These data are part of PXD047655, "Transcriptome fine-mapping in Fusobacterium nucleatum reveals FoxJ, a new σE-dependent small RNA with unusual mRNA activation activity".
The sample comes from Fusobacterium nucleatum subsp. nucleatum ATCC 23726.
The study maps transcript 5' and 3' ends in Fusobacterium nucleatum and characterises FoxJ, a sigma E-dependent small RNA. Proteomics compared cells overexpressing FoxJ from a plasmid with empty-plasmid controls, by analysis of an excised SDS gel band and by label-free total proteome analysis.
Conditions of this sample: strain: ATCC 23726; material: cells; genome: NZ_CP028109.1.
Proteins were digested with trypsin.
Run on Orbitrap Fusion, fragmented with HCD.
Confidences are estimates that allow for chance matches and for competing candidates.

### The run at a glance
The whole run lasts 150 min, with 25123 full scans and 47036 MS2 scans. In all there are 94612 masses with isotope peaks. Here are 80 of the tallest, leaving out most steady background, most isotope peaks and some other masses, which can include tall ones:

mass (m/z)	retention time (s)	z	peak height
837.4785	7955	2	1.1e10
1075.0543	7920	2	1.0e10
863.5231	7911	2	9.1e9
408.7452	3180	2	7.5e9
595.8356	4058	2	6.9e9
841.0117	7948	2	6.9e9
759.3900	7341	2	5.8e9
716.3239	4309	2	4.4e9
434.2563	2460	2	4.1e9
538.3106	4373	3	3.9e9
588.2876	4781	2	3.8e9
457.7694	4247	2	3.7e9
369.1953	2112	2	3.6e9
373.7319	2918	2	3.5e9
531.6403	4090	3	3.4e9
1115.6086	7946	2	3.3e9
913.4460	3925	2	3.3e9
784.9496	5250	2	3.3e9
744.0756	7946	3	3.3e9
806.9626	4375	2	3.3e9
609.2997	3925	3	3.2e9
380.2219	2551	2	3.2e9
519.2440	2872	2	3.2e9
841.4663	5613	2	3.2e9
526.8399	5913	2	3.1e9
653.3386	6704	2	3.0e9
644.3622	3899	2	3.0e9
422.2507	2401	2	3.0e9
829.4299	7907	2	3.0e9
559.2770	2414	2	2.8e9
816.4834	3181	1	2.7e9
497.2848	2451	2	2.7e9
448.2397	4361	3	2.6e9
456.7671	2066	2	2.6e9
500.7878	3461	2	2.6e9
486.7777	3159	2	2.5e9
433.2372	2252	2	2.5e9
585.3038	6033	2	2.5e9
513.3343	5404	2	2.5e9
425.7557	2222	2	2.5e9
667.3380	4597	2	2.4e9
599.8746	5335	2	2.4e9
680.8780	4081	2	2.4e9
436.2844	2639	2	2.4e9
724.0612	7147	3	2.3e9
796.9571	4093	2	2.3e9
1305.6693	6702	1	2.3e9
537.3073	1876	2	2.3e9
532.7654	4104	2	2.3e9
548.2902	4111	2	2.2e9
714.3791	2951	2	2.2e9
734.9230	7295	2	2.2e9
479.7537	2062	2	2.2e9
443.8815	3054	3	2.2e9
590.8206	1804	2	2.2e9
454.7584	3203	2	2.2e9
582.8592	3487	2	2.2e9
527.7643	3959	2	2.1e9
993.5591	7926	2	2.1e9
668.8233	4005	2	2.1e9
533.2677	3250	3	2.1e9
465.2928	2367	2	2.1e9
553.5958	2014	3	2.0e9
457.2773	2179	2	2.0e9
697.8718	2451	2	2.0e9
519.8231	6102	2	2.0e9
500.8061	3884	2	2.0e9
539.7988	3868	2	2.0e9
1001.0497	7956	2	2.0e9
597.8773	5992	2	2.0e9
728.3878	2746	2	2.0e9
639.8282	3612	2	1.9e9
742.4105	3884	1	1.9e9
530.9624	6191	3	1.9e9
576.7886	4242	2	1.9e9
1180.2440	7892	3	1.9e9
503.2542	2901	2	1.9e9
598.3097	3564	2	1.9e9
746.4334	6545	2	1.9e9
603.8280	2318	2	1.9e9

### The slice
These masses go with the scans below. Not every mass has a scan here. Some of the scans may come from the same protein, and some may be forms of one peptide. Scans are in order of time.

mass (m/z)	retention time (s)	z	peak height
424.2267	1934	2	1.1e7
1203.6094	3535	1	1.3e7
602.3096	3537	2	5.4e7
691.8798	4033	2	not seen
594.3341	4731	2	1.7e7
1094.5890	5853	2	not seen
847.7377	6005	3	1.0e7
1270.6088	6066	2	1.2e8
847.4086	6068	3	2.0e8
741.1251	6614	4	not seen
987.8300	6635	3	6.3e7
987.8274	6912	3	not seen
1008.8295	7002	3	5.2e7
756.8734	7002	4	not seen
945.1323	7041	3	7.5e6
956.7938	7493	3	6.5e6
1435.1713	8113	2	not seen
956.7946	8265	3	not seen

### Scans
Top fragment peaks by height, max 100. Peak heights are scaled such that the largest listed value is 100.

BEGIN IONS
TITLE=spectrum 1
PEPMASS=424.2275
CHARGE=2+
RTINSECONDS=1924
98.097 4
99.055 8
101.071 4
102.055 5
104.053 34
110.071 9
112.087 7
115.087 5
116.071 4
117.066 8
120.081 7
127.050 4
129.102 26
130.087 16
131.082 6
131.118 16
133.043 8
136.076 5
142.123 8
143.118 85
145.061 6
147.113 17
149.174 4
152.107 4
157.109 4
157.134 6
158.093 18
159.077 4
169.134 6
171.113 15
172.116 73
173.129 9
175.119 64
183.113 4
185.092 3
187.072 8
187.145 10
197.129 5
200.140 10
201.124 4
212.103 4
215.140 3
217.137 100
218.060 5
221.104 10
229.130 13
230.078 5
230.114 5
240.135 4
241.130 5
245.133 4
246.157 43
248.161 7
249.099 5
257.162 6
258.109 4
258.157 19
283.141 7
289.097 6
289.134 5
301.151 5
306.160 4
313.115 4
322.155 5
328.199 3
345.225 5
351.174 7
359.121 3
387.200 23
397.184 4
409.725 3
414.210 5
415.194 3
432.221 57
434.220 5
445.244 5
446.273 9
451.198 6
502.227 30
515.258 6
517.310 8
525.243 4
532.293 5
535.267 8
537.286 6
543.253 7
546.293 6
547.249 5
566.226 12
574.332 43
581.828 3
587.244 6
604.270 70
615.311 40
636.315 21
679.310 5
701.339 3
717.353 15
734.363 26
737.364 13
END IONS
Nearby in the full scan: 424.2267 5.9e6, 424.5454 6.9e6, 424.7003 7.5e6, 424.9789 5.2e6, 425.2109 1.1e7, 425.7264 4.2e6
Peak assignments:
immonium R-NH3 112.087
immonium C(cam) 133.043
y(1)-H2O 157.109
y(1)-NH3 158.093
y(1) 175.119
y(2)-NH3 257.162
y(3)-NH3 328.199
y(3) 345.225
y(4) 446.273
y(5) 517.310
y(6) 574.332
y(7) 734.363
Peptide candidates:
  IC[Carbamidomethyl]GATAVR | probable, 90%
From: 4-hydroxy-3-methylbut-2-enyl diphosphate reductase (ispH, Q8RI52)

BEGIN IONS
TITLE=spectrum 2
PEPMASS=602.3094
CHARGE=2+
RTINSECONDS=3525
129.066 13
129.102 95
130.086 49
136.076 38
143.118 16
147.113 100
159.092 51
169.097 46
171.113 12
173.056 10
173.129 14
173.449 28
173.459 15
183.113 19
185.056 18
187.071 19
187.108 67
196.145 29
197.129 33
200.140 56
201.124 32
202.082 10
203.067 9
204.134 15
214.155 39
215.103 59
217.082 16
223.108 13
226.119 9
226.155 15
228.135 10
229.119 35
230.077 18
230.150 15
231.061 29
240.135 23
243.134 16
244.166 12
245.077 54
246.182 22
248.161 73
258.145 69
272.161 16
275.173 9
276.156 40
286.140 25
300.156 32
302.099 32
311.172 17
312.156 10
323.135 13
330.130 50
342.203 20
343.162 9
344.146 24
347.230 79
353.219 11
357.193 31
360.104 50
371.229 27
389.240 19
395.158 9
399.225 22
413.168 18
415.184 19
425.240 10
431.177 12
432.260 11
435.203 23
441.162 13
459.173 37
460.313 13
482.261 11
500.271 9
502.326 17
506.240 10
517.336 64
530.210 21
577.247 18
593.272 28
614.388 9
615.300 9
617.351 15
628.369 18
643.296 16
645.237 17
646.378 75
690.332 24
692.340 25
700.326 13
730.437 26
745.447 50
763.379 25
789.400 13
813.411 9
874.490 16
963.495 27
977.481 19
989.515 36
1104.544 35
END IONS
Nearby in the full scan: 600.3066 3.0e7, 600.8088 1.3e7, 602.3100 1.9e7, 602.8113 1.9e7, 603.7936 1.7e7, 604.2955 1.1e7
Peak assignments:
y(1)-H2O 129.102
y(1)-NH3 130.086
y(1) 147.113
a(2) 187.108
b(2) 215.103
y(2)-H2O 230.150
y(2) 248.161
internal VEG 286.140
internal EGI 300.156
b(3) 330.130
internal DEV 344.146
y(3) 347.230
internal DDE 360.104
internal GIVT 371.229
internal VEGI 399.225
internal EVEG 415.184
a(4) 431.177
b(4)-H2O 441.162
b(4) 459.173
y(4) 460.313
y(5) 517.336
y(6)-H2O 628.369
y(6) 646.378
y(7) 745.447
y(8) 874.490
y(9) 989.515
y(10) 1104.544
Peptide candidates:
  VDDEVEGIVTK | secure, 99%
From: a variant or close relative of 4-hydroxy-3-methylbut-2-enyl diphosphate reductase (ispH, Q8RI52)
Likely also present: NDNKLDLLEK [z=2] - b(2) 230.077, y(2) 276.156, y(3) 389.240, y(4) 502.326, y(5) 617.351, b(6) 700.326, y(6) 730.437, b(7) 813.411

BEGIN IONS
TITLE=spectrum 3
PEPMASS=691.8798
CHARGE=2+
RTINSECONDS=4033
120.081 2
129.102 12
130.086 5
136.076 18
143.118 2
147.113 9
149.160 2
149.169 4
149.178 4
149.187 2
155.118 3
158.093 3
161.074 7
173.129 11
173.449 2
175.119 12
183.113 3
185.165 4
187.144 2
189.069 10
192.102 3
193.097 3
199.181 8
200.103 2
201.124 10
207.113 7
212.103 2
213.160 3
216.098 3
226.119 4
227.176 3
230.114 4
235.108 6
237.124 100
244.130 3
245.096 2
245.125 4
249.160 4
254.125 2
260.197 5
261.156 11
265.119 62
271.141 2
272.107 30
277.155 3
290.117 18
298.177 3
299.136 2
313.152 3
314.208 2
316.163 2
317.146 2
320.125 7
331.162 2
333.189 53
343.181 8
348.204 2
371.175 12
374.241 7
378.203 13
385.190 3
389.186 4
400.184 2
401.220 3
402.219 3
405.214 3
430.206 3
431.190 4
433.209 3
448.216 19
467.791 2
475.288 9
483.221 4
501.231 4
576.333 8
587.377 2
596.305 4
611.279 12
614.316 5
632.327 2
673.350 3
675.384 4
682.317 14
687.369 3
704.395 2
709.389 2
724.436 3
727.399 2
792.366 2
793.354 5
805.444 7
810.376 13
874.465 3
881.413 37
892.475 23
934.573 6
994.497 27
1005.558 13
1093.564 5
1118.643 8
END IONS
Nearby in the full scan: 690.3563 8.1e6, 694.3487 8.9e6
Peak assignments:
y(1)-H2O 129.102
y(1)-NH3 130.086
immonium Y 136.076
y(1) 147.113
a(2) 237.124
y(2)-NH3 244.130
y(2) 261.156
b(2) 265.119
internal STQ-H2O 299.136
internal TQT-H2O 313.152
internal LLS 314.208
internal STQ 317.146
internal TQT 331.162
y(3) 374.241
b(3) 378.203
y(4) 475.288
y(5) 576.333
y(6)-NH3 687.369
y(6) 704.395
y(7) 805.444
y(8)-H2O 874.465
y(8) 892.475
y(9) 1005.558
y(10) 1118.643
Peptide candidates:
  TYLLSTQTTLNK | secure, 99%
From: 4-hydroxy-3-methylbut-2-enyl diphosphate reductase (ispH, Q8RI52)

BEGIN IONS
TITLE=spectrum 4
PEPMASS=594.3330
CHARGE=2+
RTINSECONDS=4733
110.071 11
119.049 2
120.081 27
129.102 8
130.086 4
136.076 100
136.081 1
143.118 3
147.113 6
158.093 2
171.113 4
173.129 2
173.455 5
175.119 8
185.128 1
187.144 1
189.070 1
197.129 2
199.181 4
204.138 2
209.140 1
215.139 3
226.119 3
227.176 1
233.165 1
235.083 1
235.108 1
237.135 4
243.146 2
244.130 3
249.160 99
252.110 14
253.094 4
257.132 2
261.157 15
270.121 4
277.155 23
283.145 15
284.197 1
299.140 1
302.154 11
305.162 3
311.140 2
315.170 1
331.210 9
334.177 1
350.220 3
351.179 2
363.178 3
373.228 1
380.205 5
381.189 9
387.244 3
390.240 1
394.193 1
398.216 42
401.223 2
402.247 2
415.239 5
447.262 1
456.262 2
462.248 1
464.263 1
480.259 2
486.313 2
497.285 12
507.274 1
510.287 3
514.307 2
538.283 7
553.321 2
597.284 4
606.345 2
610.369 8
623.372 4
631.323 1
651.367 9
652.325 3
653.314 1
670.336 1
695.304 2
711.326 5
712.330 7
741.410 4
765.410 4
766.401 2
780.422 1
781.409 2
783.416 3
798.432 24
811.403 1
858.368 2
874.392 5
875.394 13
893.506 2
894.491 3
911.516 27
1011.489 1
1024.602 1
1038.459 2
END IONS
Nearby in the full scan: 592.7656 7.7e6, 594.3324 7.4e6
Peak assignments:
immonium H 110.071
y(1)-H2O 129.102
y(1)-NH3 130.086
immonium Y 136.076
internal LG-CO 143.118
y(1) 147.113
internal LG 171.113
internal GM 189.070
internal IL-CO 199.181
internal VH-CO 209.140
internal IL 227.176
internal VH 237.135
y(2)-H2O 243.146
y(2)-NH3 244.130
a(2) 249.160
internal HN 252.110
y(2) 261.157
b(2) 277.155
internal ILG 284.197
internal LGM 302.154
internal LVH 350.220
internal VHN 351.179
y(3)-H2O 380.205
y(3)-NH3 381.189
b(3) 390.240
y(3) 398.216
internal GMLV 401.223
internal ILGM 415.239
b(4) 447.262
y(8) 2+ 456.262
b(8) 2+ 464.263
y(4)-NH3 480.259
y(4) 497.285
y(5) 610.369
y(6) 741.410
y(7)-NH3 781.409
y(7) 798.432
y(8)-NH3 894.491
y(8) 911.516
y(9) 1024.602
Peptide candidates:
  YILGMLVHNK | secure, 99%
From: 4-hydroxy-3-methylbut-2-enyl diphosphate reductase (ispH, Q8RI52)

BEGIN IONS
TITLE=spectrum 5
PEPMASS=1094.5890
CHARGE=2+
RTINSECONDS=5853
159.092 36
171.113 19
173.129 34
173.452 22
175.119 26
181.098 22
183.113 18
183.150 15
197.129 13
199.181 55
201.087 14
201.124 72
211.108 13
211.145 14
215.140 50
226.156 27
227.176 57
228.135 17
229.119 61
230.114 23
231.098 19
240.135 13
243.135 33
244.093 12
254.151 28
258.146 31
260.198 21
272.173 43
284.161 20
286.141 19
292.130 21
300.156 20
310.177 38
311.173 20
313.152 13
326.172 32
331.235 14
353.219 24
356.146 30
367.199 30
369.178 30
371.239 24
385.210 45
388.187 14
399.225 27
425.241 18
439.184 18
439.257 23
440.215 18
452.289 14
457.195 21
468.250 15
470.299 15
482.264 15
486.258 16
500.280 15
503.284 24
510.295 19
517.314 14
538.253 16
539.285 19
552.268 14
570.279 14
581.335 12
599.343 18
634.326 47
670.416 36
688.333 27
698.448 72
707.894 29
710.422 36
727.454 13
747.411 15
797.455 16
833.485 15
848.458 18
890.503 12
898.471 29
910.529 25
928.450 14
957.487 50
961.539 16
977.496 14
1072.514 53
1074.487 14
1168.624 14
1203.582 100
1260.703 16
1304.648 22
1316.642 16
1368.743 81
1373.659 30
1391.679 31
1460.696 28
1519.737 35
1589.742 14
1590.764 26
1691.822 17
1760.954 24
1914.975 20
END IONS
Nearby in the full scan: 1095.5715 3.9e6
Peak assignments:
b(2)-NH3 211.145
y(2)-H2O 258.146
y(4)-NH3 486.258
y(4) 503.284
y(5) 634.326
y(6) 747.411
y(7) 848.458
y(8) 977.496
y(11) 1304.648
y(12)-H2O 1373.659
y(12) 1391.679
y(14) 1519.737
y(15) 1590.764
y(16) 1691.822
Peptide candidates:
  KVVGITAGASTPEETIMNIEK | probable, 90%
From: a variant or close relative of 4-hydroxy-3-methylbut-2-enyl diphosphate reductase (ispH, Q8RI52)

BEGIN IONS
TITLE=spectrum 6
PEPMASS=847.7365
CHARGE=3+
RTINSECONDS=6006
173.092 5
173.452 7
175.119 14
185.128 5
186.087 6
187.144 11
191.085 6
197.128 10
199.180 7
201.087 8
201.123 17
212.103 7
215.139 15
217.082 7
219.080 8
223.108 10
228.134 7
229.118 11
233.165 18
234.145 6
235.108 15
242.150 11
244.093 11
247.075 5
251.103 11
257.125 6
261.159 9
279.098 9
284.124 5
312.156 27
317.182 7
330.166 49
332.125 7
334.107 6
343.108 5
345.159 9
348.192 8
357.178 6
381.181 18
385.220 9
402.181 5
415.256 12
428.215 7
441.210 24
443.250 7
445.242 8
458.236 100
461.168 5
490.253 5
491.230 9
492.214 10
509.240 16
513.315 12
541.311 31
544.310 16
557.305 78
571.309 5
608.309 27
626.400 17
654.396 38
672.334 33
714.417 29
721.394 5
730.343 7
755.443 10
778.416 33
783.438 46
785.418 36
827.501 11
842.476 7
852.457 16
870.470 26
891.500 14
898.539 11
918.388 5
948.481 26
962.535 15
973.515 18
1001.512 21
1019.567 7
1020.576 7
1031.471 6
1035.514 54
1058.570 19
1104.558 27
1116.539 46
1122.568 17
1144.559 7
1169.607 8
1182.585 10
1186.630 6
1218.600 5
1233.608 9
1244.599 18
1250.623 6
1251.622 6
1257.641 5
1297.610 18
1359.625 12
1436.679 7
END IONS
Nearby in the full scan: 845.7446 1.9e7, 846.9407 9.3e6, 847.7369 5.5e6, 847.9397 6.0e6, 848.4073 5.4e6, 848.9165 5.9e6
Peak assignments:
y(1) 175.119
internal SM-CO 191.085
internal VP 197.128
internal VE-CO 201.123
internal ES 217.082
internal SM 219.080
internal SY-CO 223.108
internal VE 229.118
internal FS 235.108
internal DQ 244.093
internal MD 247.075
internal SY 251.103
internal PGE 284.124
internal DVP 312.156
internal IES 330.166
internal SMD 334.107
b(3) 385.220
y(4)-NH3 441.210
y(4) 458.236
a(5) 513.315
b(5) 541.311
y(5) 557.305
a(6) 626.400
b(6) 654.396
y(6) 672.334
a(7) 755.443
b(7) 783.438
y(7) 785.418
a(8) 842.476
b(8)-H2O 852.457
b(8) 870.470
y(8) 948.481
a(9) 973.515
b(9) 1001.512
y(9) 1035.514
b(10) 1116.539
y(10) 1182.585
b(11) 1244.599
y(11) 1297.610
b(12) 1359.625
Peptide candidates:
  RVEGVIESMDQN[Deamidated]FSYLDVPGER | secure, 99%
From: 4-hydroxy-3-methylbut-2-enyl diphosphate reductase (ispH, Q8RI52)

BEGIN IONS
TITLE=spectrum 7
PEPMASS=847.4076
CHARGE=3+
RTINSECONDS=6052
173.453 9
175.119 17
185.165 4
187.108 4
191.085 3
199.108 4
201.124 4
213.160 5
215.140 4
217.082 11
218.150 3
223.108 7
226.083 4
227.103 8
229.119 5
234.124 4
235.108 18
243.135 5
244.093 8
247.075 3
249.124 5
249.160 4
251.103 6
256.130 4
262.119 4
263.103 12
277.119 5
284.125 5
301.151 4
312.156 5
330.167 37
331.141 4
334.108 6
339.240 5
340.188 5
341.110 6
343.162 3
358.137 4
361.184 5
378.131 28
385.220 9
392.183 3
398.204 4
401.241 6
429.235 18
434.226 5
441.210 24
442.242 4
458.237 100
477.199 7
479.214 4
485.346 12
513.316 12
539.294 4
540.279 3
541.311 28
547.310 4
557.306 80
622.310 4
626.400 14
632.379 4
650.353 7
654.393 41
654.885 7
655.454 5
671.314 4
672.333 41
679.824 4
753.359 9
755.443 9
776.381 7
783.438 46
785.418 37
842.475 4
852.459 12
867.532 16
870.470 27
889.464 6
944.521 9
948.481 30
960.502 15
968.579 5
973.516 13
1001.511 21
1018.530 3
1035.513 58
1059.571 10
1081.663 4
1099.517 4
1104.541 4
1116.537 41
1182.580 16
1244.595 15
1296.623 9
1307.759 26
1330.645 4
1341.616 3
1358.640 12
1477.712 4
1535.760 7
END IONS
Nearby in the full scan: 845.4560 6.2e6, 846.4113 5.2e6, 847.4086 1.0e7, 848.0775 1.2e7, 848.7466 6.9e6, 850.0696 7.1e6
Relative to scan 6, the neutral mass is about 0.99 Da lighter. Shared peaks include scan 6's y(1), y(4), y(5), y(6), y(7), y(8), y(9) and y(10). Shifted by that mass: that scan's b(12) to 1358.640, y(11) to 1296.623.
Peak assignments:
y(1) 175.119
internal VI-CO 185.165
internal VE-CO 201.124
internal VI 213.160
internal IE-CO 215.140
internal ES 217.082
internal SY-CO 223.108
internal VE 229.119
internal NF-CO 234.124
internal FS 235.108
internal IE 243.135
internal DQ 244.093
internal MD 247.075
internal SY 251.103
internal NF 262.119
internal PGE 284.125
internal DVP 312.156
internal IES 330.167
internal SMD 334.108
internal DQN 358.137
y(3) 361.184
b(3) 385.220
internal YLD 392.183
internal VIES 429.235
y(4)-NH3 441.210
b(4) 442.242
y(4) 458.237
internal SYLD 479.214
a(5) 513.316
y(5)-H2O 539.294
y(5)-NH3 540.279
b(5) 541.311
y(5) 557.306
a(6) 626.400
b(6) 654.393
b(12)-NH3 2+ 671.314
y(6) 672.333
b(12) 2+ 679.824
b(13) 2+ 753.359
a(7) 755.443
b(7) 783.438
y(7) 785.418
a(8) 842.475
b(8)-H2O 852.459
b(8) 870.470
y(8) 948.481
a(9) 973.516
b(9) 1001.511
y(9) 1035.513
b(10)-NH3 1099.517
b(10) 1116.537
y(10) 1182.580
b(11) 1244.595
y(11) 1296.623
a(12) 1330.645
b(12)-NH3 1341.616
b(12) 1358.640
Peptide candidates:
  RVEGVIESMDQNFSYLDVPGER | secure, 99%
From: 4-hydroxy-3-methylbut-2-enyl diphosphate reductase (ispH, Q8RI52)

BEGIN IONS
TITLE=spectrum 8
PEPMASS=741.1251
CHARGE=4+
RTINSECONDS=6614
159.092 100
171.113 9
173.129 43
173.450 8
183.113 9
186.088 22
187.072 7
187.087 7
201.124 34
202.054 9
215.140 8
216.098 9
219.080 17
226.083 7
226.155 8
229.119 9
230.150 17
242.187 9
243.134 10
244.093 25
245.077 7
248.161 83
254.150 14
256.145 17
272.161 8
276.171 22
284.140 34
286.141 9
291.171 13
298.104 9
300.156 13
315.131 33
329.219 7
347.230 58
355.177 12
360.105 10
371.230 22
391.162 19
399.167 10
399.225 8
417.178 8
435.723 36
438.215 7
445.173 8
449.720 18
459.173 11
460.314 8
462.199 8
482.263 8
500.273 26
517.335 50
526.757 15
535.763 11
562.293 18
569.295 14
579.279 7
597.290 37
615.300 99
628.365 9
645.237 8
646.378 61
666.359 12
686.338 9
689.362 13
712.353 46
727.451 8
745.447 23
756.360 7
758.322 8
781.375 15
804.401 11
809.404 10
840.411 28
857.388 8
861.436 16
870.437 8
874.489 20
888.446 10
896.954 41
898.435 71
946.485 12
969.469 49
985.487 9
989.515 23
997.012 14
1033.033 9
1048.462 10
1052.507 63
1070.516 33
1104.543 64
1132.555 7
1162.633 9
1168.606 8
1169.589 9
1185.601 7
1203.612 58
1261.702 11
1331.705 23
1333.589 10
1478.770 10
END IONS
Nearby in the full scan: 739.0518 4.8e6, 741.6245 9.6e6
Compared with scan 2, the neutral mass is about 1757.87 Da heavier. The peaks in common include scan 2's y(3), y(4), y(5), y(6), y(7), y(8), y(9) and y(10).
Peak assignments:
immonium W 159.092
internal VA 171.113
internal TV-CO 173.129
internal TV-H2O 183.113
internal AN 186.088
internal EG 187.072
internal TV 201.124
internal LE-CO 215.140
internal NE-CO 216.098
internal NE-H2O 226.083
internal EV 229.119
y(2)-H2O 230.150
b(2) 242.187
internal LE 243.134
internal NE 244.093
internal ED 245.077
y(2) 248.161
internal ATV-H2O 254.150
internal PW-CO 256.145
internal ATV 272.161
internal FK 276.171
internal PW 284.140
internal VEG 286.141
internal EGI 300.156
internal ANE 315.131
y(3)-H2O 329.219
y(3) 347.230
internal PWA 355.177
internal DDE 360.105
b(3) 371.230
internal NEF 391.162
internal DPW 399.167
internal VEGI 399.225
b(7) 2+ 449.720
internal VDDE 459.173
y(4) 460.314
internal ANEF 462.199
b(4)-H2O 482.263
b(4) 500.273
y(5) 517.335
b(9)-H2O 2+ 526.757
b(9) 2+ 535.763
b(5)-H2O 597.290
b(5) 615.300
y(6)-H2O 628.365
y(6) 646.378
y(12) 2+ 666.359
b(6) 712.353
y(7) 745.447
y(15) 2+ 861.436
a(7) 870.437
y(8) 874.489
y(16)-NH3 2+ 888.446
y(16) 2+ 896.954
b(7) 898.435
y(17) 2+ 946.485
b(8) 969.469
y(9) 989.515
y(18) 2+ 997.012
b(9)-H2O 1052.507
b(9) 1070.516
y(10) 1104.543
b(10) 1169.589
y(11)-H2O 1185.601
y(11) 1203.612
y(12) 1331.705
y(13) 1478.770
Peptide candidates:
  KLEEDPWATVANEFKVDDEVEGIVTK | secure, 99%
From: a variant or close relative of 4-hydroxy-3-methylbut-2-enyl diphosphate reductase (ispH, Q8RI52)

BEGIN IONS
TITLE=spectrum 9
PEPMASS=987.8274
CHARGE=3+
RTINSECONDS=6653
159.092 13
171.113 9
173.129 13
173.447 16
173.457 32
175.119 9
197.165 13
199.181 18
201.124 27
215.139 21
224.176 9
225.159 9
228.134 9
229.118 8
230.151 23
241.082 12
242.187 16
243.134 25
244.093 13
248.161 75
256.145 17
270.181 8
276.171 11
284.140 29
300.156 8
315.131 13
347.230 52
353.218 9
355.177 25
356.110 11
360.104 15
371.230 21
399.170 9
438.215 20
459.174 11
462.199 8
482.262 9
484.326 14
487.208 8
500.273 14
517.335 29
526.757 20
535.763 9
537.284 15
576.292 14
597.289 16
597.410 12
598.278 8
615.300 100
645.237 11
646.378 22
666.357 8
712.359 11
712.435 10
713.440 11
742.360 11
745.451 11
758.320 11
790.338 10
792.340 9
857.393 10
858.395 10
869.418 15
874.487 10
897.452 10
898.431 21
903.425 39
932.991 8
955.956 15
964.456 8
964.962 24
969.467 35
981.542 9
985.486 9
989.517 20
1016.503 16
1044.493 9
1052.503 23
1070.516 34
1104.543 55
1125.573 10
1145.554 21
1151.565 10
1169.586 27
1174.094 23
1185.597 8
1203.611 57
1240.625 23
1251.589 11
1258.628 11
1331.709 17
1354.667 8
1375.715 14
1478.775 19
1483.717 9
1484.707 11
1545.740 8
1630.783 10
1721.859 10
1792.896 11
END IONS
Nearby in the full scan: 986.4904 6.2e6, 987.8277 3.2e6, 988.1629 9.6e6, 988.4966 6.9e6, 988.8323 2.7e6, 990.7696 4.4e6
The same neutral mass as scan 8, at another charge. The peaks in common include scan 8's y(7), y(8), y(9), y(10), y(11), y(12), y(12) 2+ and y(13).
Peak assignments:
immonium W 159.092
internal VA 171.113
internal TV-CO 173.129
internal TV 201.124
internal LE-CO 215.139
b(2)-H2O 224.176
b(2)-NH3 225.159
internal EV 229.118
y(2)-H2O 230.151
b(2) 242.187
internal LE 243.134
internal NE 244.093
y(2) 248.161
internal PW-CO 256.145
internal GIV 270.181
internal FK 276.171
internal PW 284.140
internal EGI 300.156
internal ANE 315.131
y(3) 347.230
b(3)-H2O 353.218
internal PWA 355.177
internal DDE 360.104
b(3) 371.230
internal DPW 399.170
internal VDDE 459.174
internal ANEF 462.199
b(4)-H2O 482.262
internal LEED 487.208
b(4) 500.273
y(5) 517.335
b(9)-H2O 2+ 526.757
b(9) 2+ 535.763
b(10)-H2O 2+ 576.292
b(5)-H2O 597.289
b(5)-NH3 598.278
b(5) 615.300
y(6) 646.378
y(12) 2+ 666.357
b(6) 712.359
b(13) 2+ 742.360
y(7) 745.451
y(8) 874.487
b(7) 898.431
b(8) 969.467
y(9) 989.517
b(18) 2+ 1044.493
b(9)-H2O 1052.503
b(9) 1070.516
y(10) 1104.543
y(20) 2+ 1125.573
b(10)-H2O 1151.565
b(10) 1169.586
y(21) 2+ 1174.094
y(11)-H2O 1185.597
y(11) 1203.611
b(11) 1240.625
b(22) 2+ 1251.589
y(12) 1331.709
b(12) 1354.667
y(13) 1478.775
b(13) 1483.717
b(14) 1630.783
y(15) 1721.859
y(16) 1792.896
Peptide candidates:
  KLEEDPWATVANEFKVDDEVEGIVTK | secure, 99%
From: a variant or close relative of 4-hydroxy-3-methylbut-2-enyl diphosphate reductase (ispH, Q8RI52)

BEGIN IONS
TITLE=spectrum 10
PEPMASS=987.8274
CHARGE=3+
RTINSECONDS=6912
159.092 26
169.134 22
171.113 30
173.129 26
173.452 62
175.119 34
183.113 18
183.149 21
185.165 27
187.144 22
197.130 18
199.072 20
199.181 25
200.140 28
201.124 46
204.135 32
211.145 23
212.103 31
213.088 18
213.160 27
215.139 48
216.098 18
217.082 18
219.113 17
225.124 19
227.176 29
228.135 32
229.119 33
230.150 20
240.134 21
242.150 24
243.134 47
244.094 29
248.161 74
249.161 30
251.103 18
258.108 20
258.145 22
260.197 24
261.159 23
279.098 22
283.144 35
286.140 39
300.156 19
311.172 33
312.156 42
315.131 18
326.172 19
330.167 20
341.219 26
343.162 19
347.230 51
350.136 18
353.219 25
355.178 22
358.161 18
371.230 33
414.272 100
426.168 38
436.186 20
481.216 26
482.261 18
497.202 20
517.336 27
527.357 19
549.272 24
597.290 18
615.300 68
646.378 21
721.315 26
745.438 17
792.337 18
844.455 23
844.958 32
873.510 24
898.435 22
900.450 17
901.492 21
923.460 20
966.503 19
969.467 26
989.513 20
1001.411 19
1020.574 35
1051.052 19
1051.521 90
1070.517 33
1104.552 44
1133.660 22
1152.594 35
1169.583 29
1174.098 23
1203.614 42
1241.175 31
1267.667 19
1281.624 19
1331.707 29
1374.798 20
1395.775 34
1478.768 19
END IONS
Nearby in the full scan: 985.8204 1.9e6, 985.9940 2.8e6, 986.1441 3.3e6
The same precursor as scan 9, but 4 min later. Recurring here: scan 9's y(5), y(6), y(9), y(10), y(11), y(12), y(13) and y(21) 2+.
Peak assignments:
immonium W 159.092
y(2)-H2O 230.150
y(2) 248.161
internal VEG 286.140
internal EGI 300.156
internal ANE 315.131
y(3) 347.230
b(3)-H2O 353.219
internal PWA 355.178
internal EVE 358.161
b(3) 371.230
b(4)-H2O 482.261
y(5) 517.336
b(5)-H2O 597.290
b(5) 615.300
y(6) 646.378
b(7) 898.435
b(8) 969.467
y(9) 989.513
b(9) 1070.517
y(10) 1104.552
b(10) 1169.583
y(21) 2+ 1174.098
y(11) 1203.614
y(12) 1331.707
y(13) 1478.768
Peptide candidates:
  KLEEDPWATVANEFKVDDEVEGIVTK | secure, 98%
From: a variant or close relative of 4-hydroxy-3-methylbut-2-enyl diphosphate reductase (ispH, Q8RI52)
Likely also present: SNGTLELQLFTSGTLPIGK [z=2] - y(2) 204.135, y(4) 414.272, y(5) 527.357, y(9) 873.510, y(10) 1020.574, y(11) 1133.660, y(13) 1374.798

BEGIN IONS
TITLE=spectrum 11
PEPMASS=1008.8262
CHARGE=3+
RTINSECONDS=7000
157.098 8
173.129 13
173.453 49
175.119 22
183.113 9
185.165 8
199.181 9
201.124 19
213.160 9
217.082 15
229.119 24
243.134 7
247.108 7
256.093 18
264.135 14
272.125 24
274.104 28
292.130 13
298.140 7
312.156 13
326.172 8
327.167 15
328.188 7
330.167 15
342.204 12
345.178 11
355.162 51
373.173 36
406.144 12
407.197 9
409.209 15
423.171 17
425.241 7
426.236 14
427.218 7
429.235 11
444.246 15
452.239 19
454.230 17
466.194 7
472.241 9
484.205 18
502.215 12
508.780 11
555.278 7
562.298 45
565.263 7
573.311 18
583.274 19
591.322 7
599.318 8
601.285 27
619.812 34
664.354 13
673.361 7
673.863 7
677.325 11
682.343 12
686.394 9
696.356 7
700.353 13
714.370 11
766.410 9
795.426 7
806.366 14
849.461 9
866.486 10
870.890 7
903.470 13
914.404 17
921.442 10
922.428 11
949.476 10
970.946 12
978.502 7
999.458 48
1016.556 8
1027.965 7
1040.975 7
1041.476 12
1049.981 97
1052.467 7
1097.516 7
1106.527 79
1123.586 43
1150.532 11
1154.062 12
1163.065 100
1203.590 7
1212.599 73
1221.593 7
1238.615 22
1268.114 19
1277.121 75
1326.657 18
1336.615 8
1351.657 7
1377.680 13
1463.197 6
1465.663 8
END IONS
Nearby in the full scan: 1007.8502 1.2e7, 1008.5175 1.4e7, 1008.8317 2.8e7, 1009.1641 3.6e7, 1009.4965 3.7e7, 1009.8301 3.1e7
Peak assignments:
b(2) 157.098
internal TV-CO 173.129
y(1) 175.119
internal TV-H2O 183.113
internal VL-CO 185.165
internal TV 201.124
internal VL 213.160
internal DT 217.082
internal VE 229.119
internal GDT-H2O 256.093
b(3) 272.125
internal GDT 274.104
internal TVE-H2O 312.156
internal VEV 328.188
internal TVE 330.167
internal EVL 342.204
a(4) 345.178
b(4)-H2O 355.162
b(4) 373.173
internal TVEV 429.235
a(5) 444.246
b(5)-H2O 454.230
b(5) 472.241
y(9) 2+ 562.298
y(5)-NH3 573.311
b(6)-H2O 583.274
b(6) 601.285
y(10) 2+ 619.812
y(11) 2+ 677.325
b(7)-H2O 682.343
y(6)-NH3 686.394
b(7) 700.353
b(8)-H2O 795.426
y(13) 2+ 806.366
y(7)-NH3 849.461
y(7) 866.486
y(14) 2+ 870.890
y(15) 2+ 914.404
y(16) 2+ 970.946
y(8)-NH3 978.502
y(17) 2+ 999.458
y(18)-H2O 2+ 1040.975
y(18)-NH3 2+ 1041.476
y(18) 2+ 1049.981
y(19)-H2O 2+ 1097.516
y(19) 2+ 1106.527
y(9) 1123.586
y(20)-H2O 2+ 1154.062
y(20) 2+ 1163.065
y(21)-H2O 2+ 1203.590
y(21) 2+ 1212.599
y(10)-NH3 1221.593
y(10) 1238.615
y(22)-H2O 2+ 1268.114
y(22) 2+ 1277.121
y(23) 2+ 1326.657
y(11)-NH3 1336.615
y(26) 2+ 1463.197
y(12)-NH3 1465.663
Peptide candidates:
  VGDTVEVLITGLSEEEDDQEYITASRR | secure, 99%
From: a variant or close relative of 4-hydroxy-3-methylbut-2-enyl diphosphate reductase (ispH, Q8RI52)
Likely also present: ALTHTELHIIESIGENTQLTMNELADK [z=3] - b(7) 766.410, b(8) 903.470, y(8) 921.442, b(9) 1016.556

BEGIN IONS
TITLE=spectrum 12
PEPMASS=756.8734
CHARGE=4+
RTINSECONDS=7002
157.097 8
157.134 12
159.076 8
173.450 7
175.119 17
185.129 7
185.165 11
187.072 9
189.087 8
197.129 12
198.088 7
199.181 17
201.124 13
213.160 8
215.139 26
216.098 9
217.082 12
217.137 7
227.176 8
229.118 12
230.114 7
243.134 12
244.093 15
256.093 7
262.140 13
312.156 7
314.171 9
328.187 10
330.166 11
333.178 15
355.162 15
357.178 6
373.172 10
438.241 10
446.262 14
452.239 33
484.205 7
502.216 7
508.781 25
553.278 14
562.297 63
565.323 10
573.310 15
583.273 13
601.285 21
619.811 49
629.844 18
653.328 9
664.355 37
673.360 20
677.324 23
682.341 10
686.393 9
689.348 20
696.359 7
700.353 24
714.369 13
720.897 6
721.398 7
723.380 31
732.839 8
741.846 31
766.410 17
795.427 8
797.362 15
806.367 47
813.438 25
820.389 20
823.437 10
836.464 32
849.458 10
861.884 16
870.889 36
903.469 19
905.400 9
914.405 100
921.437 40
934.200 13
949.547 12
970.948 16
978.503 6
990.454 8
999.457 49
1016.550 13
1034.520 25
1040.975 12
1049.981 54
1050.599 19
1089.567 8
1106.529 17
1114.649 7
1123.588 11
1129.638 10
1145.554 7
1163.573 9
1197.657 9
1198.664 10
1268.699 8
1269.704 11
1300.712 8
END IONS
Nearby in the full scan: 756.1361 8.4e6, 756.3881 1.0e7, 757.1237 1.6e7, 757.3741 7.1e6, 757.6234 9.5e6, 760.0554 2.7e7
Same neutral mass as scan 11, in a different charge state and at about the same time. Shared peaks include scan 11's y(11) 2+, y(13) 2+, y(14) 2+, y(15) 2+, y(16) 2+, y(17) 2+, y(18) 2+ and y(19) 2+.
Peak assignments:
b(2) 157.097
internal TG 159.076
y(1) 175.119
internal VL-CO 185.165
internal DT-CO 189.087
internal IT-H2O 197.129
internal LI-CO 199.181
internal TV 201.124
internal VL 213.160
internal IT 215.139
internal DQ-CO 216.098
internal DT 217.082
internal LI 227.176
internal VE 229.118
internal DQ 244.093
internal TVE-H2O 312.156
internal VEV 328.187
internal TVE 330.166
b(4)-H2O 355.162
b(4) 373.172
y(9) 2+ 562.297
y(5)-NH3 573.310
b(6)-H2O 583.273
b(6) 601.285
y(10) 2+ 619.811
y(11) 2+ 677.324
b(7)-H2O 682.341
y(6)-NH3 686.393
b(7) 700.353
y(12)-H2O 2+ 732.839
y(12) 2+ 741.846
b(8)-H2O 795.427
y(13)-H2O 2+ 797.362
y(13) 2+ 806.367
b(8) 813.438
y(7)-NH3 849.458
y(14)-H2O 2+ 861.884
y(14) 2+ 870.889
y(15)-H2O 2+ 905.400
y(15) 2+ 914.405
y(16) 2+ 970.948
y(8)-NH3 978.503
y(17)-H2O 2+ 990.454
y(17) 2+ 999.457
y(18)-H2O 2+ 1040.975
y(18) 2+ 1049.981
y(19) 2+ 1106.529
y(9) 1123.588
Peptide candidates:
  VGDTVEVLITGLSEEEDDQEYITASRR | secure, 98%
From: a variant or close relative of 4-hydroxy-3-methylbut-2-enyl diphosphate reductase (ispH, Q8RI52)
Likely also present: ALTHTELHIIESIGENTQLTMNELADK [z=4] - b(2) 185.129, y(2) 262.140, y(3) 333.178, y(4) 446.262, b(6) 653.328, y(6) 689.348, b(7) 766.410, y(7) 820.389, b(8) 903.469, y(8) 921.437, b(9) 1016.550, y(9) 1034.520, b(10) 1129.638

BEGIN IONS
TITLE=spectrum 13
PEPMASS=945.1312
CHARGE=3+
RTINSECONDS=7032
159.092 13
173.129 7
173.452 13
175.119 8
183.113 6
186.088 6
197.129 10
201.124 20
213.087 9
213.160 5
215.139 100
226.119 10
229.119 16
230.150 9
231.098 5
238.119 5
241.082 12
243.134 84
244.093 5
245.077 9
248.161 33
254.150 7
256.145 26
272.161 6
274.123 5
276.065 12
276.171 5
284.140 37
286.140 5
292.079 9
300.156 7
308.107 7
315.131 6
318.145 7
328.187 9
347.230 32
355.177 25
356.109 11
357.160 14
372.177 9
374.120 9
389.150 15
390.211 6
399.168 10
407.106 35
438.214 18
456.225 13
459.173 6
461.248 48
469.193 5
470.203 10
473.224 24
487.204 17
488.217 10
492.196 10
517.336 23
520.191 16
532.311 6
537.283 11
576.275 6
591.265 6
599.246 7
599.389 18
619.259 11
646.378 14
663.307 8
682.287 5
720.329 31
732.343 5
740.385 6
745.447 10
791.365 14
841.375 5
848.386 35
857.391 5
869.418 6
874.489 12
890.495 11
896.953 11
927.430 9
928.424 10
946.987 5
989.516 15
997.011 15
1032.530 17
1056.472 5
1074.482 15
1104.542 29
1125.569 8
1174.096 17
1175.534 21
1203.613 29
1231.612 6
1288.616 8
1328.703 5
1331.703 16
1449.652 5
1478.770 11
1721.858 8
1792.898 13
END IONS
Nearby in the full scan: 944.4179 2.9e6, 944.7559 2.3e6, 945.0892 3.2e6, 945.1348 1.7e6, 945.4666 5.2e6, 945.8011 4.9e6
Relative to scan 9, the neutral mass is about 128.09 Da lighter. Recurring here: scan 9's y(10), y(11), y(12), y(13), y(15), y(16), y(20) 2+ and y(21) 2+. Moved by the same mass: scan 9's b(3) to 243.134 (b(2) here), b(4) to 372.177 (b(3) here), b(5) to 487.204 (b(4) here), b(8) to 841.375 (b(7) here).
Peak assignments:
immonium W 159.092
a(2) 215.139
y(2)-H2O 230.150
b(2) 243.134
y(2) 248.161
internal ATV-H2O 254.150
internal ATV 272.161
internal VEG 286.140
internal EGI 300.156
internal ANE 315.131
y(3) 347.230
internal PWA 355.177
internal EED-H2O 356.109
b(3) 372.177
internal EED 374.120
internal DPW 399.168
internal PWAT 456.225
internal VDDE 459.173
b(4)-H2O 469.193
internal DPWA 470.203
b(4) 487.204
y(5) 517.336
y(6) 646.378
y(7) 745.447
b(7) 841.375
y(8) 874.489
y(16) 2+ 896.953
y(9) 989.516
y(18) 2+ 997.011
y(19) 2+ 1032.530
y(10) 1104.542
y(20) 2+ 1125.569
y(21) 2+ 1174.096
y(11) 1203.613
y(22) 2+ 1231.612
y(12) 1331.703
y(13) 1478.770
y(15) 1721.858
y(16) 1792.898
Peptide candidates:
  LEEDPWATVANEFKVDDEVEGIVTK | secure, 99%
From: a variant or close relative of 4-hydroxy-3-methylbut-2-enyl diphosphate reductase (ispH, Q8RI52)
Likely also present: MC[Carbamidomethyl]DLVLDGGFGAFC[Carbamidomethyl]LTEPGAGSDASAGR [z=3] - y(1) 175.119, b(2) 292.079, y(4) 390.211, b(3) 407.106, y(5) 461.248, b(4) 520.191, y(6) 576.275, b(5) 619.259, y(7) 663.307, y(8) 720.329, b(6) 732.343, y(9) 791.365, y(10) 848.386, y(12) 1074.482, y(13) 1175.534, y(14) 1288.616

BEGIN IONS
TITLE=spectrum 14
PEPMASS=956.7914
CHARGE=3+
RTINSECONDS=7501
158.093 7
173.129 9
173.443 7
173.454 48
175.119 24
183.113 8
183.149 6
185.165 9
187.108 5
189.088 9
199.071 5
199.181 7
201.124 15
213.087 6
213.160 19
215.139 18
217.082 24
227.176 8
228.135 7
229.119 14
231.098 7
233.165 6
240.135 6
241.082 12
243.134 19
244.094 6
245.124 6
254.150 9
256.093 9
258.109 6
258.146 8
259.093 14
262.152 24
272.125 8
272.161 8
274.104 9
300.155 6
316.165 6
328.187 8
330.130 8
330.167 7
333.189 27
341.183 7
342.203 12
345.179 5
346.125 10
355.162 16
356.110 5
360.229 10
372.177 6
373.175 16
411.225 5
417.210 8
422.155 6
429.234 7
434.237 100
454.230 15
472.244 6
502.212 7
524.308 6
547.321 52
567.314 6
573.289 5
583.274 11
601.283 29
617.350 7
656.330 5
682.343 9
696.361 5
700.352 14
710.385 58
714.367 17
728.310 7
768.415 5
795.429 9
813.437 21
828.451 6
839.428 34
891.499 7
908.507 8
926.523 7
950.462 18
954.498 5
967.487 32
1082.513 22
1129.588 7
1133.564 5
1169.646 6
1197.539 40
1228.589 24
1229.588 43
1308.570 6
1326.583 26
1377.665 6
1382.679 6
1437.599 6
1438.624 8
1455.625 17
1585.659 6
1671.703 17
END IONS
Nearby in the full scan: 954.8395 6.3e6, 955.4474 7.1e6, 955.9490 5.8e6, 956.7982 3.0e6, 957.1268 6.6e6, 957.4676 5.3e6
Relative to scan 11, the neutral mass is about 156.10 Da lighter. The peaks in common include scan 11's b(3), b(4), b(5), b(6), b(7) and y(1). Shifted by that mass, divided by the ion's charge: that scan's y(7) to 710.385 (y(6) here), y(9) to 967.487 (y(8) here), y(10) to 1082.513 (y(9) here), y(13) 2+ to 728.310 (y(12) 2+ here).
Peak assignments:
y(1)-NH3 158.093
internal TV-CO 173.129
y(1) 175.119
internal TV-H2O 183.113
internal VL-CO 185.165
internal DT-CO 189.088
internal DT-H2O 199.071
internal LI-CO 199.181
internal TV 201.124
internal VL 213.160
internal IT 215.139
internal DT 217.082
internal LI 227.176
internal VE 229.119
internal EE-CO 231.098
internal GLS-H2O 240.135
internal EE-H2O 241.082
internal DQ 244.094
y(2)-NH3 245.124
internal ITG-H2O 254.150
internal GDT-H2O 256.093
internal QE 258.109
internal GLS 258.146
internal EE 259.093
y(2) 262.152
b(3) 272.125
internal ITG 272.161
internal GDT 274.104
y(3)-NH3 316.165
internal VEV 328.187
internal TVE 330.167
y(3) 333.189
internal EVL 342.203
a(4) 345.179
internal SEE 346.125
b(4)-H2O 355.162
b(4) 373.175
y(4)-NH3 417.210
internal TVEV 429.234
y(4) 434.237
b(5)-H2O 454.230
b(5) 472.244
y(5) 547.321
a(6) 573.289
b(6)-H2O 583.274
b(6) 601.283
b(7)-H2O 682.343
b(7) 700.352
y(6) 710.385
y(12) 2+ 728.310
b(8)-H2O 795.429
b(8) 813.437
y(7) 839.428
b(9)-H2O 908.507
b(9) 926.523
y(8)-NH3 950.462
y(8) 967.487
y(9) 1082.513
y(10) 1197.539
y(11)-H2O 1308.570
y(11) 1326.583
y(12) 1455.625
y(14) 1671.703
Peptide candidates:
  VGDTVEVLITGLSEEEDDQEYITASR | secure, 99%
From: a variant or close relative of 4-hydroxy-3-methylbut-2-enyl diphosphate reductase (ispH, Q8RI52)

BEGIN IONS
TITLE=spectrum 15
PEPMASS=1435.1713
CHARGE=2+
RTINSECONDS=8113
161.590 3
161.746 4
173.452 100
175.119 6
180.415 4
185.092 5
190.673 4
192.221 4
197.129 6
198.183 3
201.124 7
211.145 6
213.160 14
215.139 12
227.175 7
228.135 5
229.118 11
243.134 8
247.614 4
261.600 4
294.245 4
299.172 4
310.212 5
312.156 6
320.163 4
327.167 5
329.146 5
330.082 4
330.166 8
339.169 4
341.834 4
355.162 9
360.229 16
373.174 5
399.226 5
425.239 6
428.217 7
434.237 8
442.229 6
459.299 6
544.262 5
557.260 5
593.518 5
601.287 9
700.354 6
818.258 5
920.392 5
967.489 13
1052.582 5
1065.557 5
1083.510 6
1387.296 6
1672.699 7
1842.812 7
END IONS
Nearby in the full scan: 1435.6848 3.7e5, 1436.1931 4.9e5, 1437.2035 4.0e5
Peak assignments:
y(1) 175.119
b(4)-H2O 355.162
b(4) 373.174
y(4) 434.237
b(6) 601.287
b(7) 700.354
y(9) 1083.510
y(14) 1672.699
y(16) 1842.812
Peptide candidates:
  VGDTVEVLITGLSEEEDDQ[Deamidated]EYITASR | outside chance, 25%
From: a variant or close relative of 4-hydroxy-3-methylbut-2-enyl diphosphate reductase (ispH, Q8RI52), if the peptide is right

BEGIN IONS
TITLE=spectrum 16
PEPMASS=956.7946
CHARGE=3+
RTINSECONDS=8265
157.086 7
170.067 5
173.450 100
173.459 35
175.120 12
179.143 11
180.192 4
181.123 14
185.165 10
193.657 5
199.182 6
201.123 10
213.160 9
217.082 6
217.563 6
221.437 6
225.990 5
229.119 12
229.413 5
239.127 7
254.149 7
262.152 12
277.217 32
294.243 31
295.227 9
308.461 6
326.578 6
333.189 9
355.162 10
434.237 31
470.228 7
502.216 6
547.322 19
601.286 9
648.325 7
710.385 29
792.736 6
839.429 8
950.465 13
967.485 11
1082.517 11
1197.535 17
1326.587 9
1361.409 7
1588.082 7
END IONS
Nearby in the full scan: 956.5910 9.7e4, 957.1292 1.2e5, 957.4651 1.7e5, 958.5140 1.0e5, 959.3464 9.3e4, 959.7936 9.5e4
The same precursor as scan 14, but 13 min later. Shared peaks include scan 14's y(4), y(5), y(6), y(7), y(8), y(9), y(10) and y(11).
Peak assignments:
y(1) 175.120
y(2) 262.152
y(3) 333.189
b(4)-H2O 355.162
y(4) 434.237
y(5) 547.322
b(6) 601.286
y(6) 710.385
y(7) 839.429
y(8)-NH3 950.465
y(8) 967.485
y(9) 1082.517
y(10) 1197.535
y(11) 1326.587
Peptide candidates:
  VGDTVEVLITGLSEEEDDQEYITASR | probable, 90%
From: a variant or close relative of 4-hydroxy-3-methylbut-2-enyl diphosphate reductase (ispH, Q8RI52)

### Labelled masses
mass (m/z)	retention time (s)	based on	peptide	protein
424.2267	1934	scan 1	IC[Carbamidomethyl]GATAVR	ispH
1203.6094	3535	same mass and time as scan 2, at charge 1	VDDEVEGIVTK	a variant or close relative of ispH
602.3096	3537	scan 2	VDDEVEGIVTK	a variant or close relative of ispH
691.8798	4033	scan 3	TYLLSTQTTLNK	ispH
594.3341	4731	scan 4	YILGMLVHNK	ispH
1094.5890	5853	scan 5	KVVGITAGASTPEETIMNIEK	a variant or close relative of ispH
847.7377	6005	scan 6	RVEGVIESMDQN[Deamidated]FSYLDVPGER	ispH
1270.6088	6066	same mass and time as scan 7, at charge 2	RVEGVIESMDQNFSYLDVPGER	ispH
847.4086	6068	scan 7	RVEGVIESMDQNFSYLDVPGER	ispH
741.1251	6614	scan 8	KLEEDPWATVANEFKVDDEVEGIVTK	a variant or close relative of ispH
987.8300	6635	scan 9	KLEEDPWATVANEFKVDDEVEGIVTK	a variant or close relative of ispH
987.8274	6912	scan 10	KLEEDPWATVANEFKVDDEVEGIVTK	a variant or close relative of ispH
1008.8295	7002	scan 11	VGDTVEVLITGLSEEEDDQEYITASRR	a variant or close relative of ispH
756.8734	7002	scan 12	VGDTVEVLITGLSEEEDDQEYITASRR	a variant or close relative of ispH
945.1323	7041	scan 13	LEEDPWATVANEFKVDDEVEGIVTK	a variant or close relative of ispH
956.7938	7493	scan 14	VGDTVEVLITGLSEEEDDQEYITASR	a variant or close relative of ispH
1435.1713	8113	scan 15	VGDTVEVLITGLSEEEDDQ[Deamidated]EYITASR (only a guess)	a variant or close relative of ispH, if the peptide is right
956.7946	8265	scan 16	VGDTVEVLITGLSEEEDDQEYITASR	a variant or close relative of ispH

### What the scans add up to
- Scans 1, 2, 3, 4, 5, 6, 7, 8, 9, 10, 11, 12, 13, 14 and 16: 10 peptides of 4-hydroxy-3-methylbut-2-enyl diphosphate reductase (ispH, Q8RI52) or of its close relatives. Scan 15 may belong here too.